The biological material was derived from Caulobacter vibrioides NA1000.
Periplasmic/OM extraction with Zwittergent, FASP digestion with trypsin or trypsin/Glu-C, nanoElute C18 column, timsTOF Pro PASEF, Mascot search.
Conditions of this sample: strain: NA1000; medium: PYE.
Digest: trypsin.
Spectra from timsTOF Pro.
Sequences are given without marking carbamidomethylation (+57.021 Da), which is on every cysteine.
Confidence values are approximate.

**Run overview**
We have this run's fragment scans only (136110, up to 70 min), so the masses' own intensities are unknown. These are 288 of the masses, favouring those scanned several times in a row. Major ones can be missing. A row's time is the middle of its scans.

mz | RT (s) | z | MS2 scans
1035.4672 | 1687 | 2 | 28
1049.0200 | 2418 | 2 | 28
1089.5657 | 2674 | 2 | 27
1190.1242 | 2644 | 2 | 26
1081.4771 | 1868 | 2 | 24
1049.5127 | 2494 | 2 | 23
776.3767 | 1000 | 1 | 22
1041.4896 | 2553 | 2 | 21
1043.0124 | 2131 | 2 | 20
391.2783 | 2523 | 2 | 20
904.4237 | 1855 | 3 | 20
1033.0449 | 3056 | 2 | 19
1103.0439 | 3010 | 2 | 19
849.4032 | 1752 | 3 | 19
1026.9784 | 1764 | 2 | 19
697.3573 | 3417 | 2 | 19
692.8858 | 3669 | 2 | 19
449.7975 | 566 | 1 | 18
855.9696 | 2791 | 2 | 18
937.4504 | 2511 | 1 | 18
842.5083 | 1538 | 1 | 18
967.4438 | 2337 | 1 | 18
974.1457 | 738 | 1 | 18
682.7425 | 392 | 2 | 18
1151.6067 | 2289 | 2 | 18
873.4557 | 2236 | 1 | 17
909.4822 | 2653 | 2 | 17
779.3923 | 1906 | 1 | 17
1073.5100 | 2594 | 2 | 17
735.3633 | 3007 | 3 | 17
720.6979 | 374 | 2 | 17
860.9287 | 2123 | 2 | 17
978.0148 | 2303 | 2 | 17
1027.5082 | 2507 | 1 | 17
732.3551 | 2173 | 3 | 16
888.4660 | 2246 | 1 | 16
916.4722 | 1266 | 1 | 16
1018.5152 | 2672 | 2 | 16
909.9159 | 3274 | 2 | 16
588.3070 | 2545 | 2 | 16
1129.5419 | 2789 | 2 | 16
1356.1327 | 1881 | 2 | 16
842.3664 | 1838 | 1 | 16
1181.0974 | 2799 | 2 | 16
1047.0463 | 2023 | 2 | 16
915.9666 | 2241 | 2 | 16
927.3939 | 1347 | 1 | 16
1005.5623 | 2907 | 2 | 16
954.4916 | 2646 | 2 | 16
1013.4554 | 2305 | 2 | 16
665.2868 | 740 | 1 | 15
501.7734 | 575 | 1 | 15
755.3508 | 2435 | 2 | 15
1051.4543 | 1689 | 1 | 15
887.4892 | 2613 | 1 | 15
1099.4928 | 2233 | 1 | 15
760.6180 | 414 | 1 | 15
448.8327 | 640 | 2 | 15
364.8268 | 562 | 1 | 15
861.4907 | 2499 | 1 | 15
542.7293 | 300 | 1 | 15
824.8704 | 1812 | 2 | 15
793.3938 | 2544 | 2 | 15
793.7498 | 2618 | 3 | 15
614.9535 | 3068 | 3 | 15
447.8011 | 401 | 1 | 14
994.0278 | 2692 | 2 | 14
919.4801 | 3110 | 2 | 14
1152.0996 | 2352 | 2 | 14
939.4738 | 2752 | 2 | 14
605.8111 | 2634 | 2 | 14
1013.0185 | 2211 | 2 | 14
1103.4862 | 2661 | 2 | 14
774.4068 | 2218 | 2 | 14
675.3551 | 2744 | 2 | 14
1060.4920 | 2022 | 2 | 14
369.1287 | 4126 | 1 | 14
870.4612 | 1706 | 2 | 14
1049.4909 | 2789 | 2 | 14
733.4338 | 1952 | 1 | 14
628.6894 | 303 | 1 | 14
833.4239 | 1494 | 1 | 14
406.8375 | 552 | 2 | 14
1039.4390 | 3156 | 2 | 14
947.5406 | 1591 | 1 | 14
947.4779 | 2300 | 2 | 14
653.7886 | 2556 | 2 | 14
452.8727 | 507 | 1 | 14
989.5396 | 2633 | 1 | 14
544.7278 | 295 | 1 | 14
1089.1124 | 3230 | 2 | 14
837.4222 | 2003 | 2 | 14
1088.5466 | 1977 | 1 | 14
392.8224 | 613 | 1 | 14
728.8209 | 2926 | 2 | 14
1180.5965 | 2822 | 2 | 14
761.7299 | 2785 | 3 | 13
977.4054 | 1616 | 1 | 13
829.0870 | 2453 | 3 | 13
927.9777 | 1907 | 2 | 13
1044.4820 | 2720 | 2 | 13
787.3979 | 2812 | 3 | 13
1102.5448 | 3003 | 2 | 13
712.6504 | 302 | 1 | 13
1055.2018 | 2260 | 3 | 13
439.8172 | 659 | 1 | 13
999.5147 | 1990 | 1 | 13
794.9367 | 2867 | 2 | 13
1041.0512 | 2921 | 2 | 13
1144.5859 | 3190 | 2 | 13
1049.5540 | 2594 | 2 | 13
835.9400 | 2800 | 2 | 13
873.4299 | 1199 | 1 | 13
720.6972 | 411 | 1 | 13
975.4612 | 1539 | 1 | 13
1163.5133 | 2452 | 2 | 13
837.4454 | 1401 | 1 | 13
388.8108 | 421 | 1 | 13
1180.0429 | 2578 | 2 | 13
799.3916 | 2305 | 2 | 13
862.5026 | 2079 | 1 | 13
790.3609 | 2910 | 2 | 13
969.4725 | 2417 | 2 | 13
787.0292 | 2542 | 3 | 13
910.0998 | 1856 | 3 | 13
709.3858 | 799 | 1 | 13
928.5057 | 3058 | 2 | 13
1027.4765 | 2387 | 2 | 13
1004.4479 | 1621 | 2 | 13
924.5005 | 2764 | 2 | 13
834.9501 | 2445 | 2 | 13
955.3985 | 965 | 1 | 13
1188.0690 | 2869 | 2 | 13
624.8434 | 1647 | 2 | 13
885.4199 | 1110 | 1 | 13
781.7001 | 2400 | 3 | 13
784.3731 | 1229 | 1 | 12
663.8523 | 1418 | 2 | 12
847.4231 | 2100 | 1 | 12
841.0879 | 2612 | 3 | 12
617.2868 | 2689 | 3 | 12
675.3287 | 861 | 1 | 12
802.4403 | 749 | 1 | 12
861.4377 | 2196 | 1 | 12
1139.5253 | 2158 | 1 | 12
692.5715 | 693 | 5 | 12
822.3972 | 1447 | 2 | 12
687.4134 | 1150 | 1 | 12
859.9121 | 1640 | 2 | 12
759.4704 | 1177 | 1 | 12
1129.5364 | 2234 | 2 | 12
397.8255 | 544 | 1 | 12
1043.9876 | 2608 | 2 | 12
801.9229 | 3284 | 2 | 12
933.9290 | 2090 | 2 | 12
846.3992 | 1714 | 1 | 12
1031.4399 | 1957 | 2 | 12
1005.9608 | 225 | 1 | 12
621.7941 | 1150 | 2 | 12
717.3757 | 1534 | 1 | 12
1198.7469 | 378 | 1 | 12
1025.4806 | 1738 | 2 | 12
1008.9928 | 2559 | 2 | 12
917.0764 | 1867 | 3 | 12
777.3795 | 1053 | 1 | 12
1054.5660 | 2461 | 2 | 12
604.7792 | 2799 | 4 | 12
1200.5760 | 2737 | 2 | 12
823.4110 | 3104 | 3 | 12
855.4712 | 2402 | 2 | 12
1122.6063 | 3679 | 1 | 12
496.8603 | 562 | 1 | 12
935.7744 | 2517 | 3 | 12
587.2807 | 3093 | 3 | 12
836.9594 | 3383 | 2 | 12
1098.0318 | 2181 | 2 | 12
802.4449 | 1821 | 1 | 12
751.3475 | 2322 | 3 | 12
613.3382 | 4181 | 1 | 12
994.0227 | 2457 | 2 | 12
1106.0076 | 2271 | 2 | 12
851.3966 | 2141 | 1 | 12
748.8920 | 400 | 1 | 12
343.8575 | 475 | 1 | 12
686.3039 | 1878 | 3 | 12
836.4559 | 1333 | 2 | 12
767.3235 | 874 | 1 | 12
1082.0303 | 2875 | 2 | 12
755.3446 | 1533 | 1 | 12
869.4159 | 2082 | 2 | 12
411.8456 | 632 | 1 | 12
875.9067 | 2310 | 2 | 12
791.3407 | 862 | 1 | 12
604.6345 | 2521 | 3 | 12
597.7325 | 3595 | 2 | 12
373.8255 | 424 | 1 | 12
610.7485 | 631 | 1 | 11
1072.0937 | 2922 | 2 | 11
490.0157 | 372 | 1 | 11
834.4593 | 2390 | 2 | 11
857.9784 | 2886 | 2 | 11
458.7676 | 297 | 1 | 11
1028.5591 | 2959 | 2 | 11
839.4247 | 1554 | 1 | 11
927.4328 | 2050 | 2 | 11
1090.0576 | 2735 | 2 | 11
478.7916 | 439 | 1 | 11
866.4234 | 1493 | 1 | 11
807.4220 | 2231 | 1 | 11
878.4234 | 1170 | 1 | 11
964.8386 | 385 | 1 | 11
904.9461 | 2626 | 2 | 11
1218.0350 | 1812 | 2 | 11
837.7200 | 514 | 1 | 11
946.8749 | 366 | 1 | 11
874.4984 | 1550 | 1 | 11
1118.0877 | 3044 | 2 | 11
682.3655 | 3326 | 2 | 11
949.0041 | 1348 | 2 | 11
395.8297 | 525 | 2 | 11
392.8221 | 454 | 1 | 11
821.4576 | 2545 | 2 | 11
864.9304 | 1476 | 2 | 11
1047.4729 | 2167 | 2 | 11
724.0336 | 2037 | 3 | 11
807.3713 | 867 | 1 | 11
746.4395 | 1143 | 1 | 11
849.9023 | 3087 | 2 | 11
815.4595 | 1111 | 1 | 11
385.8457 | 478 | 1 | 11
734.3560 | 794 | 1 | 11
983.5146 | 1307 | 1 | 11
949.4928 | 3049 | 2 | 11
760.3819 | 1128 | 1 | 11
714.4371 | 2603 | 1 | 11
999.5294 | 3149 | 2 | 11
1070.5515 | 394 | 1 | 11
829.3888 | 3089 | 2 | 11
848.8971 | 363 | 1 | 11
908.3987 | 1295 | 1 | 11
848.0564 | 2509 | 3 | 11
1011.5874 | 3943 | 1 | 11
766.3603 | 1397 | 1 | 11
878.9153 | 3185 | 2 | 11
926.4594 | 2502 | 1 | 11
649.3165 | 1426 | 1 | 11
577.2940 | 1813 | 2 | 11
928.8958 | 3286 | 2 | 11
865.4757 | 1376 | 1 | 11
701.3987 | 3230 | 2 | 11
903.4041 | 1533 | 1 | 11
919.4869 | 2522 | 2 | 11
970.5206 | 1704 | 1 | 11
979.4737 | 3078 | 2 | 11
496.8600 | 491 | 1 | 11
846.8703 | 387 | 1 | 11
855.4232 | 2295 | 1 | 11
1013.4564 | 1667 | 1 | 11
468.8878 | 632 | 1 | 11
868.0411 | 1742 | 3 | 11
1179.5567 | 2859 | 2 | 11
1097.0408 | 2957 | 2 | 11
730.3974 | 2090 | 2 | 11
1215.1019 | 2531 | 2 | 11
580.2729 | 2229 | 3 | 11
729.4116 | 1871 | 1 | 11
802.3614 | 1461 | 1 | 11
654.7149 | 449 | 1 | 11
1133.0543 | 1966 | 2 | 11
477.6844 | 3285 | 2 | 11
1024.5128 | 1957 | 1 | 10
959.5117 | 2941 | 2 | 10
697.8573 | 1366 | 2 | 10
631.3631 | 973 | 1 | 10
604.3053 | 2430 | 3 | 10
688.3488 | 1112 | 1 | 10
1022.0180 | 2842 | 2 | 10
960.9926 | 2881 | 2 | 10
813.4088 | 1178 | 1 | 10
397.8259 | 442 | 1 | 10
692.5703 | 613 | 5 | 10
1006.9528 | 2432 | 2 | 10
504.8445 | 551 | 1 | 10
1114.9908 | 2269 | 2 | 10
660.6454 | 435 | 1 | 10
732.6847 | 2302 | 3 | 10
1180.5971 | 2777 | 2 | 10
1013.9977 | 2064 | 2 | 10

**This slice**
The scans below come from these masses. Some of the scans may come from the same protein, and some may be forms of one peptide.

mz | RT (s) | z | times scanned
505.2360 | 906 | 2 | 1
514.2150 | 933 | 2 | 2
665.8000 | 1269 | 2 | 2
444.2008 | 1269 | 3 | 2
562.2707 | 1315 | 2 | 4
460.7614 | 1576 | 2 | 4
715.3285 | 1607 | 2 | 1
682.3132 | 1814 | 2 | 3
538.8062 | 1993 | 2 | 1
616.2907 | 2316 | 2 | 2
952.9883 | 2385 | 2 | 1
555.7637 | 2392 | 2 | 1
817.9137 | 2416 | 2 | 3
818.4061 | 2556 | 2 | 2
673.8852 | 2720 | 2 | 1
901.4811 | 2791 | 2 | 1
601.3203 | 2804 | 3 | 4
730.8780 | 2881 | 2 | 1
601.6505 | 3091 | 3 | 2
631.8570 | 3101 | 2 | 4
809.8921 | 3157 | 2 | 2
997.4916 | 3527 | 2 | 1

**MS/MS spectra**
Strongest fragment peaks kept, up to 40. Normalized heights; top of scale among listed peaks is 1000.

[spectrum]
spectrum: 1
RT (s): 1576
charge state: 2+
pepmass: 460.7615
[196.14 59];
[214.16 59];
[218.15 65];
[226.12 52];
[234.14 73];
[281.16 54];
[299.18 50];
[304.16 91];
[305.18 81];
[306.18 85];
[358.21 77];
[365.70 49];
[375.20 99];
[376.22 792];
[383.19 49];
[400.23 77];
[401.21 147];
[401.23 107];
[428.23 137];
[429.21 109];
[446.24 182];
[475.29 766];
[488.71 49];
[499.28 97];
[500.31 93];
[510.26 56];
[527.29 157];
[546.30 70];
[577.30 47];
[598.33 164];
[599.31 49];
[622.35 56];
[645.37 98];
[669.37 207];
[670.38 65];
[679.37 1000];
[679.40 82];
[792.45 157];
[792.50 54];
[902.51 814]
Candidates, best first:
1. QLGFVAASK - 99%
Protein: 4-hydroxyphenylpyruvate dioxygenase (CCNA_02616, A0A0H3CB33)
Ion assignments: {"234.14": "y2", "305.18": "y3", "376.22": "y4", "475.29": "y5", "622.35": "y6", "679.37": "y7", "792.45": "y8", "446.24": "b4", "358.21": "y4-H2O", "281.16": "b3-H2O", "428.23": "b4-H2O", "429.21": "b4-NH3", "527.29": "b5-H2O", "598.33": "b6-H2O", "599.31": "b6-NH3", "669.37": "b7-H2O", "214.16": "a2", "304.16": "internal GFV", "375.20": "internal GFVA"}

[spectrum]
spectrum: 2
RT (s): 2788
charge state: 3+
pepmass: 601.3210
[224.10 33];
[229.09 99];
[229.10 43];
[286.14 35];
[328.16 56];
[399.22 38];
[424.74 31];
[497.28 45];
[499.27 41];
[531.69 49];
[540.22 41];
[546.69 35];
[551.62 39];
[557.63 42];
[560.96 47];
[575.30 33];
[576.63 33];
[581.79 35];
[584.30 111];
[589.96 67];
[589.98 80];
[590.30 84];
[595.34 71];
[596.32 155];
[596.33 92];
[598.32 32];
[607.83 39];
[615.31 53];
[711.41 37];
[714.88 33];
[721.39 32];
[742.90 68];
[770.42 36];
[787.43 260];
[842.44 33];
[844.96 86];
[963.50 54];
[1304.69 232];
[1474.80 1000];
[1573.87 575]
Candidates, best first:
1. NNVGLDLLDHLTHNVK - 99%
Protein: 4-hydroxyphenylpyruvate dioxygenase (CCNA_02616, A0A0H3CB33)
Ion assignments: {"497.28": "y4", "711.41": "y6", "424.74": "y7++", "963.50": "y8", "595.34": "y10++", "1304.69": "y11", "1474.80": "y13", "1573.87": "y14", "787.43": "y14++", "229.09": "b2", "328.16": "b3", "399.22": "internal GLDL"}

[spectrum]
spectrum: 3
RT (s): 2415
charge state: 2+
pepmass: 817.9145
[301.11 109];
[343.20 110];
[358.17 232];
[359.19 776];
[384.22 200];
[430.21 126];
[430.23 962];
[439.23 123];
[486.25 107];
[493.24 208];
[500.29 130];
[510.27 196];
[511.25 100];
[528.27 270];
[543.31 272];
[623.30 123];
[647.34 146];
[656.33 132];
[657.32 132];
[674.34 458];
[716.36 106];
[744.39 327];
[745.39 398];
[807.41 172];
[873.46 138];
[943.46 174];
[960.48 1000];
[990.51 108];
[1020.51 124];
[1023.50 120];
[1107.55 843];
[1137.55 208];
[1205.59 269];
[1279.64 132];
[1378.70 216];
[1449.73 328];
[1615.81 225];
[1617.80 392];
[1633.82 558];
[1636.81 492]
Candidates, best first:
1. GQATGLFSQAMIAPDK - 99%
Protein: 4-hydroxyphenylpyruvate dioxygenase (CCNA_02616, A0A0H3CB33)
Ion assignments: {"359.19": "y3", "430.23": "y4", "543.31": "y5", "674.34": "y6", "745.39": "y7", "873.46": "y8", "960.48": "y9", "1107.55": "y10", "1378.70": "y13", "1449.73": "y14", "358.17": "b4", "528.27": "b6", "1205.59": "b12", "657.32": "y6-NH3", "716.36": "y14-H2O++", "510.27": "b6-H2O", "511.25": "b6-NH3", "943.46": "b10-H2O"}

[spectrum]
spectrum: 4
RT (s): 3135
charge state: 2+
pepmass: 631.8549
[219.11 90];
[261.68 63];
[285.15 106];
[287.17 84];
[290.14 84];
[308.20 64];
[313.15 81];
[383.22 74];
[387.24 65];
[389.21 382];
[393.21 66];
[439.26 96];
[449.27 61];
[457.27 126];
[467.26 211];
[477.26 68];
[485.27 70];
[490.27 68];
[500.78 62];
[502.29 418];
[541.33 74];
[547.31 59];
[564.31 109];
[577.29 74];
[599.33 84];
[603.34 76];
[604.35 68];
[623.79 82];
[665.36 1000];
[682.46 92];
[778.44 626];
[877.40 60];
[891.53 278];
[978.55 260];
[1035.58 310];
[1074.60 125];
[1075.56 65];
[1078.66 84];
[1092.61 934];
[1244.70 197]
Candidates, best first:
1. GIGGSLLYLVDR - 99%
Protein: 4-hydroxyphenylpyruvate dioxygenase (CCNA_02616, A0A0H3CB33)
Ion assignments: {"290.14": "y2", "389.21": "y3", "502.29": "y4", "665.36": "y5", "778.44": "y6", "891.53": "y7", "978.55": "y8", "1035.58": "y9", "1092.61": "y10", "603.34": "y11++", "285.15": "b4", "485.27": "b6", "1074.60": "y10-H2O", "1075.56": "y10-NH3", "467.26": "b6-H2O", "457.27": "a6", "477.26": "internal SLLY"}

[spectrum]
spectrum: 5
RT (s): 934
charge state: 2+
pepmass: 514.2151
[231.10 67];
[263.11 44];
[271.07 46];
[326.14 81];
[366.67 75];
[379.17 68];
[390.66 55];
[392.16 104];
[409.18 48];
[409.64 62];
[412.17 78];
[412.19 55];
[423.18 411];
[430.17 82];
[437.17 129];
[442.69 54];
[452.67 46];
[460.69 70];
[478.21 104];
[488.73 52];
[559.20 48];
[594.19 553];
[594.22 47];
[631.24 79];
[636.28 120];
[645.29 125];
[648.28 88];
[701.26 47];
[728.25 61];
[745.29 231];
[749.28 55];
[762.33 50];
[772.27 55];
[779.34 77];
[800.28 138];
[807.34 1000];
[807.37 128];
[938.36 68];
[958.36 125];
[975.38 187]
Candidates, best first:
1. ADHGPSANGMA - 45%
2. anything else - 55%
Protein: 4-hydroxyphenylpyruvate dioxygenase (CCNA_02616, A0A0H3CB33), if the peptide is right
Ion assignments: {"392.16": "y4", "478.21": "b5", "636.28": "b7", "807.34": "b9", "412.17": "y9-H2O++", "460.69": "b10-H2O++", "779.34": "a9", "379.17": "internal HGPS"}

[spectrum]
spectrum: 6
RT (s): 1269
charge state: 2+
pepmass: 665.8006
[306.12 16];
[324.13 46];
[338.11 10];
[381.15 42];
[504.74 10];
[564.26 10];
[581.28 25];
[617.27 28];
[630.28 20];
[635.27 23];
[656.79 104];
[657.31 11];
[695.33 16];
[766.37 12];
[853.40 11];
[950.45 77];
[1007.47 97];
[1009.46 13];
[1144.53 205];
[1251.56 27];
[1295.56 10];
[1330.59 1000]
Candidates, best first:
1. ADHGPSANGMAFR - 99%
Protein: 4-hydroxyphenylpyruvate dioxygenase (CCNA_02616, A0A0H3CB33)
Ion assignments: {"581.28": "y5", "695.33": "y6", "766.37": "y7", "853.40": "y8", "950.45": "y9", "1007.47": "y10", "1144.53": "y11", "630.28": "y12++", "324.13": "b3", "381.15": "b4", "564.26": "y5-NH3", "306.12": "b3-H2O", "656.79": "prec-H2O++", "1330.59": "prec"}

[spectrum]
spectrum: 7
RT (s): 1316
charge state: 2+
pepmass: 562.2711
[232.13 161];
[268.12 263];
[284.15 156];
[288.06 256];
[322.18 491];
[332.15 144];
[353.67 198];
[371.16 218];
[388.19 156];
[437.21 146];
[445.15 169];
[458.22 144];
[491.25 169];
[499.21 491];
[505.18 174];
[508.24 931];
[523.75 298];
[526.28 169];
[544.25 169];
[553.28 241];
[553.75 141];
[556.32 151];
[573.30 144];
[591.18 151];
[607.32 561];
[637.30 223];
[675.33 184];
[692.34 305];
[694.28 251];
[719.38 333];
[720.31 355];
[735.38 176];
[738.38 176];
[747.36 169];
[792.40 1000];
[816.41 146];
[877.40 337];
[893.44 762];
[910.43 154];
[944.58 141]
Candidates, best first:
1. ETTGQVADFR - 99%
Protein: 4-hydroxyphenylpyruvate dioxygenase (CCNA_02616, A0A0H3CB33)
Ion assignments: {"322.18": "y2", "508.24": "y4", "607.32": "y5", "735.38": "y6", "792.40": "y7", "893.44": "y8", "332.15": "b3", "388.19": "y7-NH3++", "371.16": "b4-H2O", "499.21": "b5-H2O", "553.28": "prec-H2O++", "553.75": "prec-NH3++"}

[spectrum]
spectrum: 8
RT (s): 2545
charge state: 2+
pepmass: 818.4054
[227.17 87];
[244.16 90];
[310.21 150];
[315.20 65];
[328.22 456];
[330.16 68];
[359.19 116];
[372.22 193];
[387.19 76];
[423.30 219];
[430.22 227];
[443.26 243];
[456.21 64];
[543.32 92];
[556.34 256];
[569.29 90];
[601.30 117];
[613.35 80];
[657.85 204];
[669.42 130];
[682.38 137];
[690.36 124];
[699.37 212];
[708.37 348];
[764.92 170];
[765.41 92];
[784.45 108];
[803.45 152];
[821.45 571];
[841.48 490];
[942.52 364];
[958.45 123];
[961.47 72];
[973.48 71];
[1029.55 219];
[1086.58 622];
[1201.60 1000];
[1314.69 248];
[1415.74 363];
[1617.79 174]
Candidates, best first:
1. GQATGLFSQ(deam)AMIAPDK - 45%
2. GQATGLFSQAMIAPDK as its M+1 isotope - 10%
3. anything else - 45%
Either deamidation, or the instrument picked a heavier isotope.
Protein: 4-hydroxyphenylpyruvate dioxygenase (CCNA_02616, A0A0H3CB33), if the peptide is right
Ion assignments, taking the likeliest candidate: {"359.19": "y3", "430.22": "y4", "543.32": "y5", "961.47": "y9"}

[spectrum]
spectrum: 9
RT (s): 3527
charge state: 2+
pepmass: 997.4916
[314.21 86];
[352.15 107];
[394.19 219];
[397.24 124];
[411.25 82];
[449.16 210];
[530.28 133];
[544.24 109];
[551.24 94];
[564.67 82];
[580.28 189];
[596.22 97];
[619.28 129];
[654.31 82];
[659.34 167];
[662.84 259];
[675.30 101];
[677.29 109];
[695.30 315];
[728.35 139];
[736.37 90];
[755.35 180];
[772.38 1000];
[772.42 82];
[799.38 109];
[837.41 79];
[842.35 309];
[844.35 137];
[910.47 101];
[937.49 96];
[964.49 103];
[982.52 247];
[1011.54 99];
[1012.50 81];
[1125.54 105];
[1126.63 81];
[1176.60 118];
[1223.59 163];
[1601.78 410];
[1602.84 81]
Candidates, best first:
1. TLVTDQNPLGLDGFEFVE - 90%
Protein: 4-hydroxyphenylpyruvate dioxygenase (CCNA_02616, A0A0H3CB33)
Ion assignments: {"394.19": "y3", "842.35": "y7", "1125.54": "y10", "314.21": "b3", "530.28": "b5", "772.38": "b7", "982.52": "b9", "397.24": "b4-H2O", "755.35": "b7-NH3"}

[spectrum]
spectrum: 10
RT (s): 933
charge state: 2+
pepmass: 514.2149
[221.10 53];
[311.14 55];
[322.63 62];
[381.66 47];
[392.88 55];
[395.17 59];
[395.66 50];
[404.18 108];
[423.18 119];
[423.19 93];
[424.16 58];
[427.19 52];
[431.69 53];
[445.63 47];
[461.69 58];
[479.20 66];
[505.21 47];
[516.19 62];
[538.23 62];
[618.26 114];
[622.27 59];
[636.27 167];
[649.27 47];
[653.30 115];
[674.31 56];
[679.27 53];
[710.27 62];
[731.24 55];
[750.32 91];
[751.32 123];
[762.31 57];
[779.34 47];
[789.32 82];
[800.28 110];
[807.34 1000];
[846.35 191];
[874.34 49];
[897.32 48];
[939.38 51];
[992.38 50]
Candidates, best first:
1. ADHGPSANGMA - 30%
2. anything else - 70%
Protein: 4-hydroxyphenylpyruvate dioxygenase (CCNA_02616, A0A0H3CB33), if the peptide is right
Ion assignments: {"221.10": "y2", "636.27": "b7", "750.32": "b8", "807.34": "b9", "404.18": "b9++", "939.38": "y10-NH3", "618.26": "b7-H2O", "789.32": "b9-H2O", "395.17": "b9-H2O++", "395.66": "b9-NH3++", "505.21": "prec-H2O++", "427.19": "internal PSANG"}

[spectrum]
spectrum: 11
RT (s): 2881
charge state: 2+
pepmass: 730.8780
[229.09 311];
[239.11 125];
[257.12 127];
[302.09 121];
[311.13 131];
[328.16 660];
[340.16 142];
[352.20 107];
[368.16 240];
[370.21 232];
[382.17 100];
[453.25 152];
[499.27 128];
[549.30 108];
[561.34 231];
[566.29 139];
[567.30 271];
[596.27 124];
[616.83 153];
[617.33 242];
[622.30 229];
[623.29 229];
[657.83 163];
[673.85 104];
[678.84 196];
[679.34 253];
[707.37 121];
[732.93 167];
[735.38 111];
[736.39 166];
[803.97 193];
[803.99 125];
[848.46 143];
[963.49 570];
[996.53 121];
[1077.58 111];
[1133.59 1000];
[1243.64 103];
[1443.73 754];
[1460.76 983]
Against scan 2, the neutral mass is about 341.20 Da lighter. Recurring here: scan 2's b2 and b3. Shifted by that mass, divided by the ion's charge: that scan's y6 to 370.21 (y3 here), y8 to 622.30 (y5 here), y11 to 963.49 (y8 here), y13 to 1133.59 (y10 here), y14++ to 616.83 (y11++ here).
Candidates, best first:
1. NNVGLDLLDHLTH - 99%
Protein: 4-hydroxyphenylpyruvate dioxygenase (CCNA_02616, A0A0H3CB33)
Ion assignments: {"257.12": "y2", "370.21": "y3", "622.30": "y5", "735.38": "y6", "848.46": "y7", "963.49": "y8", "1133.59": "y10", "567.30": "y10++", "616.83": "y11++", "673.85": "y12++", "229.09": "b2", "328.16": "b3", "239.11": "y2-H2O", "352.20": "y3-H2O", "311.13": "b3-NH3", "368.16": "b4-NH3", "596.27": "b6-NH3", "1460.76": "prec"}

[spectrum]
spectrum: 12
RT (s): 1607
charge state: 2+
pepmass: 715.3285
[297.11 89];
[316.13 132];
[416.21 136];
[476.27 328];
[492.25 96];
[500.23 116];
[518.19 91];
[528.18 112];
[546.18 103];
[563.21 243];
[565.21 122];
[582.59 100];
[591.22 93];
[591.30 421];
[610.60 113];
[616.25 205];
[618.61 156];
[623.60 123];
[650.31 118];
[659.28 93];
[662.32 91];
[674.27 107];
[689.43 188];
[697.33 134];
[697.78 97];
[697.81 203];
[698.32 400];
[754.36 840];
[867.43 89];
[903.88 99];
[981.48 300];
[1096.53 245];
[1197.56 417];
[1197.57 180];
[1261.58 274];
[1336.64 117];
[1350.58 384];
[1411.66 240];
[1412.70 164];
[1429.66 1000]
Candidates, best first:
1. MTTDNIYDTVEK - 99%
Protein: 4-hydroxyphenylpyruvate dioxygenase (CCNA_02616, A0A0H3CB33)
Ion assignments: {"476.27": "y4", "591.30": "y5", "754.36": "y6", "867.43": "y7", "981.48": "y8", "1096.53": "y9", "1197.57": "y10", "563.21": "b5", "316.13": "b3-H2O", "546.18": "b5-NH3", "659.28": "b6-NH3", "1429.66": "prec"}

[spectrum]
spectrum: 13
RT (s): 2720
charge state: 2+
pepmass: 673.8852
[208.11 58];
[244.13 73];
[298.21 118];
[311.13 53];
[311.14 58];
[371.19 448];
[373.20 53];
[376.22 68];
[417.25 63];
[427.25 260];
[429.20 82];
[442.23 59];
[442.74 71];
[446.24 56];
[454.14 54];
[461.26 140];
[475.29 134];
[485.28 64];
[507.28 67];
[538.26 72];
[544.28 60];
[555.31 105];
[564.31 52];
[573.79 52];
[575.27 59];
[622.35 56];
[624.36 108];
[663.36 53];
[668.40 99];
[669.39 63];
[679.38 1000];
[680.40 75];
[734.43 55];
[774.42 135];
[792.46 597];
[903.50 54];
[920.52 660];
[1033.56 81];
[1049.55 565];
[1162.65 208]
Compared with scan 1, the neutral mass is about 426.25 Da heavier. Shared peaks include scan 1's y4, y5, y6, y7 and y8.
Candidates, best first:
1. ALIEQLGFVAASK - 99%
Protein: 4-hydroxyphenylpyruvate dioxygenase (CCNA_02616, A0A0H3CB33)
Ion assignments: {"376.22": "y4", "475.29": "y5", "622.35": "y6", "679.38": "y7", "792.46": "y8", "920.52": "y9", "1049.55": "y10", "1162.65": "y11", "298.21": "b3", "427.25": "b4", "555.31": "b5", "668.40": "b6", "903.50": "y9-NH3", "371.19": "internal IEQ", "417.25": "internal LGFV", "446.24": "internal QLGF"}

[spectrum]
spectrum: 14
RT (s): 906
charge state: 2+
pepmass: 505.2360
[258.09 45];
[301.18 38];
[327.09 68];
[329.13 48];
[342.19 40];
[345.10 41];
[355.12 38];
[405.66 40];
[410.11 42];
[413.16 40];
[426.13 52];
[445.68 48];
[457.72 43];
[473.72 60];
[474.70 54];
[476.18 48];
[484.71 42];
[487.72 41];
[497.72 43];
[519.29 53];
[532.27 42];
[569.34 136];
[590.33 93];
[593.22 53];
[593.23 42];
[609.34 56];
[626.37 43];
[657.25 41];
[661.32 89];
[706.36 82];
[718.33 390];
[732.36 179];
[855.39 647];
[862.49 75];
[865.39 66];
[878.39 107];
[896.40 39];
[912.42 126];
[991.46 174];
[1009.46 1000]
Candidates, best first:
1. PGHGEDLER - 99%
Protein: 4-hydroxyphenylpyruvate dioxygenase (CCNA_02616, A0A0H3CB33)
Ion assignments: {"532.27": "y4", "661.32": "y5", "718.33": "y6", "855.39": "y7", "912.42": "y8", "593.23": "b6", "1009.46": "prec"}

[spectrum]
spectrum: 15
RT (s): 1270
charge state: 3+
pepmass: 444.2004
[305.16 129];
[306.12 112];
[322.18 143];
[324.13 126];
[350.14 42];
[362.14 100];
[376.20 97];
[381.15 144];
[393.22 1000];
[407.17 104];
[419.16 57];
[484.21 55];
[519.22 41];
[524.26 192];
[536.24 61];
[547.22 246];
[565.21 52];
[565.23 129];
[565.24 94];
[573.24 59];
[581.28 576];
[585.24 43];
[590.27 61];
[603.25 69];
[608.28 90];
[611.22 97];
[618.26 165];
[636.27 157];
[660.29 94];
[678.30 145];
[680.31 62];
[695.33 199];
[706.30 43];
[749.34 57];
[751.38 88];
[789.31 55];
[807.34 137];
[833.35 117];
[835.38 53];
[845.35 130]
The same neutral mass as scan 6, at another charge and at about the same time. Recurring here: scan 6's b3, b4, y5 and y6.
Candidates, best first:
1. ADHGPSANGMAFR - 99%
Protein: 4-hydroxyphenylpyruvate dioxygenase (CCNA_02616, A0A0H3CB33)
Ion assignments: {"322.18": "y2", "393.22": "y3", "524.26": "y4", "581.28": "y5", "695.33": "y6", "324.13": "b3", "381.15": "b4", "565.24": "b6", "636.27": "b7", "807.34": "b9", "305.16": "y2-NH3", "376.20": "y3-NH3", "678.30": "y6-NH3", "749.34": "y7-NH3", "835.38": "y8-H2O", "306.12": "b3-H2O", "547.22": "b6-H2O", "618.26": "b7-H2O", "608.28": "a7", "407.17": "internal DHGP"}

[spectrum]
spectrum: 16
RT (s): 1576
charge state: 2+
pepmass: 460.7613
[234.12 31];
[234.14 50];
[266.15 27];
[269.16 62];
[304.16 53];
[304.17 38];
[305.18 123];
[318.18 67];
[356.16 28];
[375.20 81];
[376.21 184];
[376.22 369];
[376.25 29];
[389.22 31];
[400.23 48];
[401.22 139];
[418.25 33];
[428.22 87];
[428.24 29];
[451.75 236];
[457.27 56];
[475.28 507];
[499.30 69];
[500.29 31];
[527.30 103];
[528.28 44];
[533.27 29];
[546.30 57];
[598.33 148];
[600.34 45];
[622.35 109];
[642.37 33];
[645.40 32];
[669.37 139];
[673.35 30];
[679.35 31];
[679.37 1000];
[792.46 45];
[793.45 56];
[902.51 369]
Same precursor as scan 1 and at about the same time. The peaks in common include that scan's y2, y3, y4, y5, y6, y7 and y8.
Candidates, best first:
1. QLGFVAASK - 99%
Protein: 4-hydroxyphenylpyruvate dioxygenase (CCNA_02616, A0A0H3CB33)
Ion assignments: {"234.14": "y2", "305.18": "y3", "376.22": "y4", "475.28": "y5", "622.35": "y6", "679.37": "y7", "792.46": "y8", "457.27": "y5-H2O", "428.22": "b4-H2O", "527.30": "b5-H2O", "528.28": "b5-NH3", "598.33": "b6-H2O", "669.37": "b7-H2O", "451.75": "prec-H2O++", "304.17": "internal GFV", "389.22": "internal FVAA"}

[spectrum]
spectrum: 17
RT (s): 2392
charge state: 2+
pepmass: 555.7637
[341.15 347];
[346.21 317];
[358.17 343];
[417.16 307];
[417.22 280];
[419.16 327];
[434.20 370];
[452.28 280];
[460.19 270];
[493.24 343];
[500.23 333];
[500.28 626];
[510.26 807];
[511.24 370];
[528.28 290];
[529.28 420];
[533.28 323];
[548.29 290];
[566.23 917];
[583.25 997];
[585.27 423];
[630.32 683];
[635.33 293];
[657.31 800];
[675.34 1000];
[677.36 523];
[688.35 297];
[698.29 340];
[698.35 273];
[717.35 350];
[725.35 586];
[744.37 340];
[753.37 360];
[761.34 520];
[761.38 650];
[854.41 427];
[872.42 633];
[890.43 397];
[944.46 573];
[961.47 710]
Relative to scan 3, this peptide measures about 524.30 Da lighter. Shared peaks include scan 3's b4 and b6. Shifted by that mass: scan 3's y10 to 583.25 (y5 here), y13 to 854.41 (y8 here).
Candidates, best first:
1. GQATGLFSQAM - 98%
Protein: 4-hydroxyphenylpyruvate dioxygenase (CCNA_02616, A0A0H3CB33)
Ion assignments: {"583.25": "y5", "753.37": "y7", "854.41": "y8", "358.17": "b4", "528.28": "b6", "675.34": "b7", "890.43": "b9", "961.47": "b10", "419.16": "y4-NH3", "566.23": "y5-NH3", "341.15": "b4-NH3", "510.26": "b6-H2O", "511.24": "b6-NH3", "744.37": "b8-H2O", "872.42": "b9-H2O", "944.46": "b10-NH3", "500.28": "a6", "434.20": "internal FSQA"}

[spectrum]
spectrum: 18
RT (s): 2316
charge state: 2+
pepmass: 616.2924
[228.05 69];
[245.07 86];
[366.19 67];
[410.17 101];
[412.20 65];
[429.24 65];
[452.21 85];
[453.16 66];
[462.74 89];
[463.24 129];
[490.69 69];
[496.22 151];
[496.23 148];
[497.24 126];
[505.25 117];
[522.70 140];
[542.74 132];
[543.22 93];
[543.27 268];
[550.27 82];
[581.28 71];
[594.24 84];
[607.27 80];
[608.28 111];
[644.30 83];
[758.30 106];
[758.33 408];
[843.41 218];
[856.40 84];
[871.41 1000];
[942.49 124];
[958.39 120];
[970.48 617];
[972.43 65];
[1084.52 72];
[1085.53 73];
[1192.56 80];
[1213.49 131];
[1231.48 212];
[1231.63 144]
Candidates, best first:
1. INHMFDLVNE - 99%
Protein: NAD(P)H:FMN oxidoreductase family protein (CCNA_01516, A0A0H3C7J6)
Ion assignments: {"496.23": "b4", "758.33": "b6", "871.41": "b7", "970.48": "b8", "1084.52": "b9", "245.07": "y2-NH3", "843.41": "a7", "942.49": "a8", "1085.53": "b9 M+1"}

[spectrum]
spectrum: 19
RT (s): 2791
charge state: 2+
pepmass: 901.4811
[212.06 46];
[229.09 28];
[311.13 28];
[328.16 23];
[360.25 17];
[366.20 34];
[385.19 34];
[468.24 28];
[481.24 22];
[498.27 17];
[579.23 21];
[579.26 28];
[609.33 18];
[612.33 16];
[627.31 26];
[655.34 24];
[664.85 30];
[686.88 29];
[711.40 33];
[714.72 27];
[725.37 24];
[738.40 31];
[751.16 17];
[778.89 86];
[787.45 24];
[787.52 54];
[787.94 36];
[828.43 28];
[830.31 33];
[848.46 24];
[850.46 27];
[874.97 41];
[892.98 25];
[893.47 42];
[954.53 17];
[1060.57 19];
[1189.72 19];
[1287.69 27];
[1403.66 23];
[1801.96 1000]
Same neutral mass as scan 2, at another charge and at about the same time. Shared peaks include scan 2's b2, b3, y6 and y14++.
Candidates, best first:
1. NNVGLDLLDHLTHNVK - 99%
Protein: 4-hydroxyphenylpyruvate dioxygenase (CCNA_02616, A0A0H3CB33)
Ion assignments: {"711.40": "y6", "848.46": "y7", "787.45": "y14++", "229.09": "b2", "328.16": "b3", "385.19": "b4", "498.27": "b5", "778.89": "b14++", "828.43": "b15++", "311.13": "b3-NH3", "481.24": "b5-NH3", "1287.69": "b12-H2O", "892.98": "prec-NH3++"}

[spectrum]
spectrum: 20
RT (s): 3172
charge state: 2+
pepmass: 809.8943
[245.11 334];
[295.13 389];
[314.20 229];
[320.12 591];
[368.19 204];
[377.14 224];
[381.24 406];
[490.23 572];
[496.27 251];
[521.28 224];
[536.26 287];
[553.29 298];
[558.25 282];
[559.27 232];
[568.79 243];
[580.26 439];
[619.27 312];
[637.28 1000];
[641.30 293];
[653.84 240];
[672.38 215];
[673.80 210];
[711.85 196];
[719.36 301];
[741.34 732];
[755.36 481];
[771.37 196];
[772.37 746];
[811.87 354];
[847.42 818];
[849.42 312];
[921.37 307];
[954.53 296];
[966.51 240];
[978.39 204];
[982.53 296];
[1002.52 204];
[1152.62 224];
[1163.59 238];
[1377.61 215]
Compared with scan 9, the neutral mass is about 375.19 Da lighter. Recurring here: that scan's b3, b7 and b9.
Candidates, best first:
1. TLVTDQNPLGLDGFE - 80%
2. anything else - 20%
Protein: 4-hydroxyphenylpyruvate dioxygenase (CCNA_02616, A0A0H3CB33), if the peptide is right
Ion assignments: {"295.13": "y2", "580.26": "y5", "637.28": "y6", "847.42": "y8", "314.20": "b3", "772.37": "b7", "982.53": "b9", "1152.62": "b11", "619.27": "y6-H2O", "641.30": "b6-NH3", "755.36": "b7-NH3", "320.12": "internal DGF", "381.24": "internal PLGL", "496.27": "internal PLGLD", "553.29": "internal PLGLDG"}

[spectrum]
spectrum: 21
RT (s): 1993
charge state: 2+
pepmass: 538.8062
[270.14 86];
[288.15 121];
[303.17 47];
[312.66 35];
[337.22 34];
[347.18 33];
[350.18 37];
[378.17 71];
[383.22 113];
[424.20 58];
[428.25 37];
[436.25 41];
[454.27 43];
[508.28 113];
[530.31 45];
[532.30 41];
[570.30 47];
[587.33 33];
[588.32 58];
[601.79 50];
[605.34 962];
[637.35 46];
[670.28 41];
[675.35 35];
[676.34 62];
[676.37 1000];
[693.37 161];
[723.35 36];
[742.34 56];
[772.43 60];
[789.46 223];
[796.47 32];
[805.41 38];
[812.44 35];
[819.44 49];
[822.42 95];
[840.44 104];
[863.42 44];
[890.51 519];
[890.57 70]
Candidates, best first:
1. SVTIAPLGYR - 99%
Protein: NAD(P)H:FMN oxidoreductase family protein (CCNA_01516, A0A0H3C7J6)
Ion assignments: {"508.28": "y4", "605.34": "y5", "303.17": "y5++", "676.37": "y6", "789.46": "y7", "890.51": "y8", "288.15": "b3", "378.17": "y3-NH3", "772.43": "y7-NH3", "270.14": "b3-H2O", "383.22": "b4-H2O", "454.27": "b5-H2O"}

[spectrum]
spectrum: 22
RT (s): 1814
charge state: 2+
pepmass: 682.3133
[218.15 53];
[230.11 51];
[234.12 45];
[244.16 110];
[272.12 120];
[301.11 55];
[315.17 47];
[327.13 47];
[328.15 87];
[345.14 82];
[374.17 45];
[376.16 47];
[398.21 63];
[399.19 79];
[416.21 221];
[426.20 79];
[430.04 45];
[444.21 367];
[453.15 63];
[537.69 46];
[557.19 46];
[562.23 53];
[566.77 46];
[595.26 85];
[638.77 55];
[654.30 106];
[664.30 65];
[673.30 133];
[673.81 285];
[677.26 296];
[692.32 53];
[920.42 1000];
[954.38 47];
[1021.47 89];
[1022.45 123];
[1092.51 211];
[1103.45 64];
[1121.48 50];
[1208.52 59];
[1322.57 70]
Candidates, best first:
1. GVDATPMEGFDPK - 85%
2. anything else - 15%
Protein: NAD(P)H:FMN oxidoreductase family protein (CCNA_01516, A0A0H3C7J6)
Ion assignments: {"244.16": "y2", "692.32": "y6", "920.42": "y8", "1021.47": "y9", "1092.51": "y10", "444.21": "b5", "595.26": "y11-H2O++", "426.20": "b5-H2O", "654.30": "b7-H2O", "416.21": "a5", "673.30": "prec-H2O++", "673.81": "prec-NH3++", "562.23": "internal PMEGF", "677.26": "internal PMEGFD"}

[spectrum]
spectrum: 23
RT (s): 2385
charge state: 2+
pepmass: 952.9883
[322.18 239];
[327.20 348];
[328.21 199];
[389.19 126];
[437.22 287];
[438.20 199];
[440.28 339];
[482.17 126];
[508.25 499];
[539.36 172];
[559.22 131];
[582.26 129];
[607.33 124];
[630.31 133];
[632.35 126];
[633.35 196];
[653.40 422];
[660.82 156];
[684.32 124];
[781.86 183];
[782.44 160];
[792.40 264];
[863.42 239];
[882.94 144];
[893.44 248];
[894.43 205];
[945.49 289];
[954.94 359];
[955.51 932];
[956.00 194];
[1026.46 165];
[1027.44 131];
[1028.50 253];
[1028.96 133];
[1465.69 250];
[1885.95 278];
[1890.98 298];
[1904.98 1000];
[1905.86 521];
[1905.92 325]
Against scan 7, this peptide measures about 781.43 Da heavier. Recurring here: that scan's y2, y4, y5, y7 and y8.
Candidates, best first:
1. VNLIVNEETTGQVADFR - 99%
Protein: 4-hydroxyphenylpyruvate dioxygenase (CCNA_02616, A0A0H3CB33)
Ion assignments: {"322.18": "y2", "437.22": "y3", "508.25": "y4", "607.33": "y5", "792.40": "y7", "893.44": "y8", "1465.69": "y13", "327.20": "b3", "440.28": "b4", "539.36": "b5", "653.40": "b6", "782.44": "b7", "894.43": "y16-H2O++", "1904.98": "prec"}

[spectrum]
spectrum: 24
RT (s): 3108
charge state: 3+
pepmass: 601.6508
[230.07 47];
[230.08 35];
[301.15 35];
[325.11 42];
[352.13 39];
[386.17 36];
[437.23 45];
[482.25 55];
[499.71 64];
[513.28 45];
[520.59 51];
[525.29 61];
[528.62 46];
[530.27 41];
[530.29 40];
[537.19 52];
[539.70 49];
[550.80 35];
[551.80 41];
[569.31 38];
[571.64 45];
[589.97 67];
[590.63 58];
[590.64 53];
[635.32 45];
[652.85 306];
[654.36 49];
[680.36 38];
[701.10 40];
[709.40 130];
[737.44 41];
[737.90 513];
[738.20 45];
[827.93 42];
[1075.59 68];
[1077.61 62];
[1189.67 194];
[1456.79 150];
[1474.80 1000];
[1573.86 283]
Candidates, best first:
1. N(deam)NVGLDLLDHLTHNVK - 50%
2. NN(deam)VGLDLLDHLTHNVK - 40%
Positional isomers that this scan does not fully resolve.
Protein: 4-hydroxyphenylpyruvate dioxygenase (CCNA_02616, A0A0H3CB33)
Ion assignments, taking the likeliest candidate: {"482.25": "y8++", "1189.67": "y10", "652.85": "y11++", "709.40": "y12++", "1474.80": "y13", "737.90": "y13++", "1573.86": "y14", "525.29": "y14+++", "230.08": "b2", "386.17": "b4", "530.29": "y9-NH3++", "1456.79": "y13-H2O", "301.15": "a3"}

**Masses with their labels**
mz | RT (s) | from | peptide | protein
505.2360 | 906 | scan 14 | PGHGEDLER | 4-hydroxyphenylpyruvate dioxygenase (A0A0H3CB33)
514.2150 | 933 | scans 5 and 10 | ADHGPSANGMA (only a guess) | 4-hydroxyphenylpyruvate dioxygenase (A0A0H3CB33), if the peptide is right
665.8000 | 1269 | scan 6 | ADHGPSANGMAFR | 4-hydroxyphenylpyruvate dioxygenase (A0A0H3CB33)
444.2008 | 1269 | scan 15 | ADHGPSANGMAFR | 4-hydroxyphenylpyruvate dioxygenase (A0A0H3CB33)
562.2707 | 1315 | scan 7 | ETTGQVADFR | 4-hydroxyphenylpyruvate dioxygenase (A0A0H3CB33)
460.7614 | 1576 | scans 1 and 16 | QLGFVAASK | 4-hydroxyphenylpyruvate dioxygenase (A0A0H3CB33)
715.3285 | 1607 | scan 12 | MTTDNIYDTVEK | 4-hydroxyphenylpyruvate dioxygenase (A0A0H3CB33)
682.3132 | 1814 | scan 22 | GVDATPMEGFDPK | NAD(P)H:FMN oxidoreductase family protein (A0A0H3C7J6)
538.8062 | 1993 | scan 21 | SVTIAPLGYR | NAD(P)H:FMN oxidoreductase family protein (A0A0H3C7J6)
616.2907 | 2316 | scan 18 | INHMFDLVNE | NAD(P)H:FMN oxidoreductase family protein (A0A0H3C7J6)
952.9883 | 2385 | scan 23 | VNLIVNEETTGQVADFR | 4-hydroxyphenylpyruvate dioxygenase (A0A0H3CB33)
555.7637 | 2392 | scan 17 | GQATGLFSQAM | 4-hydroxyphenylpyruvate dioxygenase (A0A0H3CB33)
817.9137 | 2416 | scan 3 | GQATGLFSQAMIAPDK | 4-hydroxyphenylpyruvate dioxygenase (A0A0H3CB33)
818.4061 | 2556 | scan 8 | GQATGLFSQ(deam)AMIAPDK (only a guess) | 4-hydroxyphenylpyruvate dioxygenase (A0A0H3CB33), if the peptide is right
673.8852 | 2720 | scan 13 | ALIEQLGFVAASK | 4-hydroxyphenylpyruvate dioxygenase (A0A0H3CB33)
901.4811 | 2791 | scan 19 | NNVGLDLLDHLTHNVK | 4-hydroxyphenylpyruvate dioxygenase (A0A0H3CB33)
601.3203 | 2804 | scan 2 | NNVGLDLLDHLTHNVK | 4-hydroxyphenylpyruvate dioxygenase (A0A0H3CB33)
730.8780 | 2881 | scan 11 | NNVGLDLLDHLTH | 4-hydroxyphenylpyruvate dioxygenase (A0A0H3CB33)
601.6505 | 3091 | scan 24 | N(deam)NVGLDLLDHLTHNVK (site uncertain) | 4-hydroxyphenylpyruvate dioxygenase (A0A0H3CB33)
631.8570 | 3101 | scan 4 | GIGGSLLYLVDR | 4-hydroxyphenylpyruvate dioxygenase (A0A0H3CB33)
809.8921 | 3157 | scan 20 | TLVTDQNPLGLDGFE (uncertain) | 4-hydroxyphenylpyruvate dioxygenase (A0A0H3CB33), if the peptide is right
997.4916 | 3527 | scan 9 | TLVTDQNPLGLDGFEFVE | 4-hydroxyphenylpyruvate dioxygenase (A0A0H3CB33)

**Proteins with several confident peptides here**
- Scans 1, 2, 3, 4, 6, 7, 9, 11, 12, 13, 14, 15, 16, 17, 19, 23 and 24: 13 peptides of 4-hydroxyphenylpyruvate dioxygenase (CCNA_02616, A0A0H3CB33). These scans cover residues 2-19, 30-42, 56-85, 120-131, 155-170, 197-212, 245-256 and 280-288 of its 357 residues. Scans 5, 8, 10 and 20 may belong here too.
- Scans 18, 21 and 22: 3 peptides of NAD(P)H:FMN oxidoreductase family protein (CCNA_01516, A0A0H3C7J6). These scans cover residues 89-98, 149-161 and 176-185 of its 210 residues.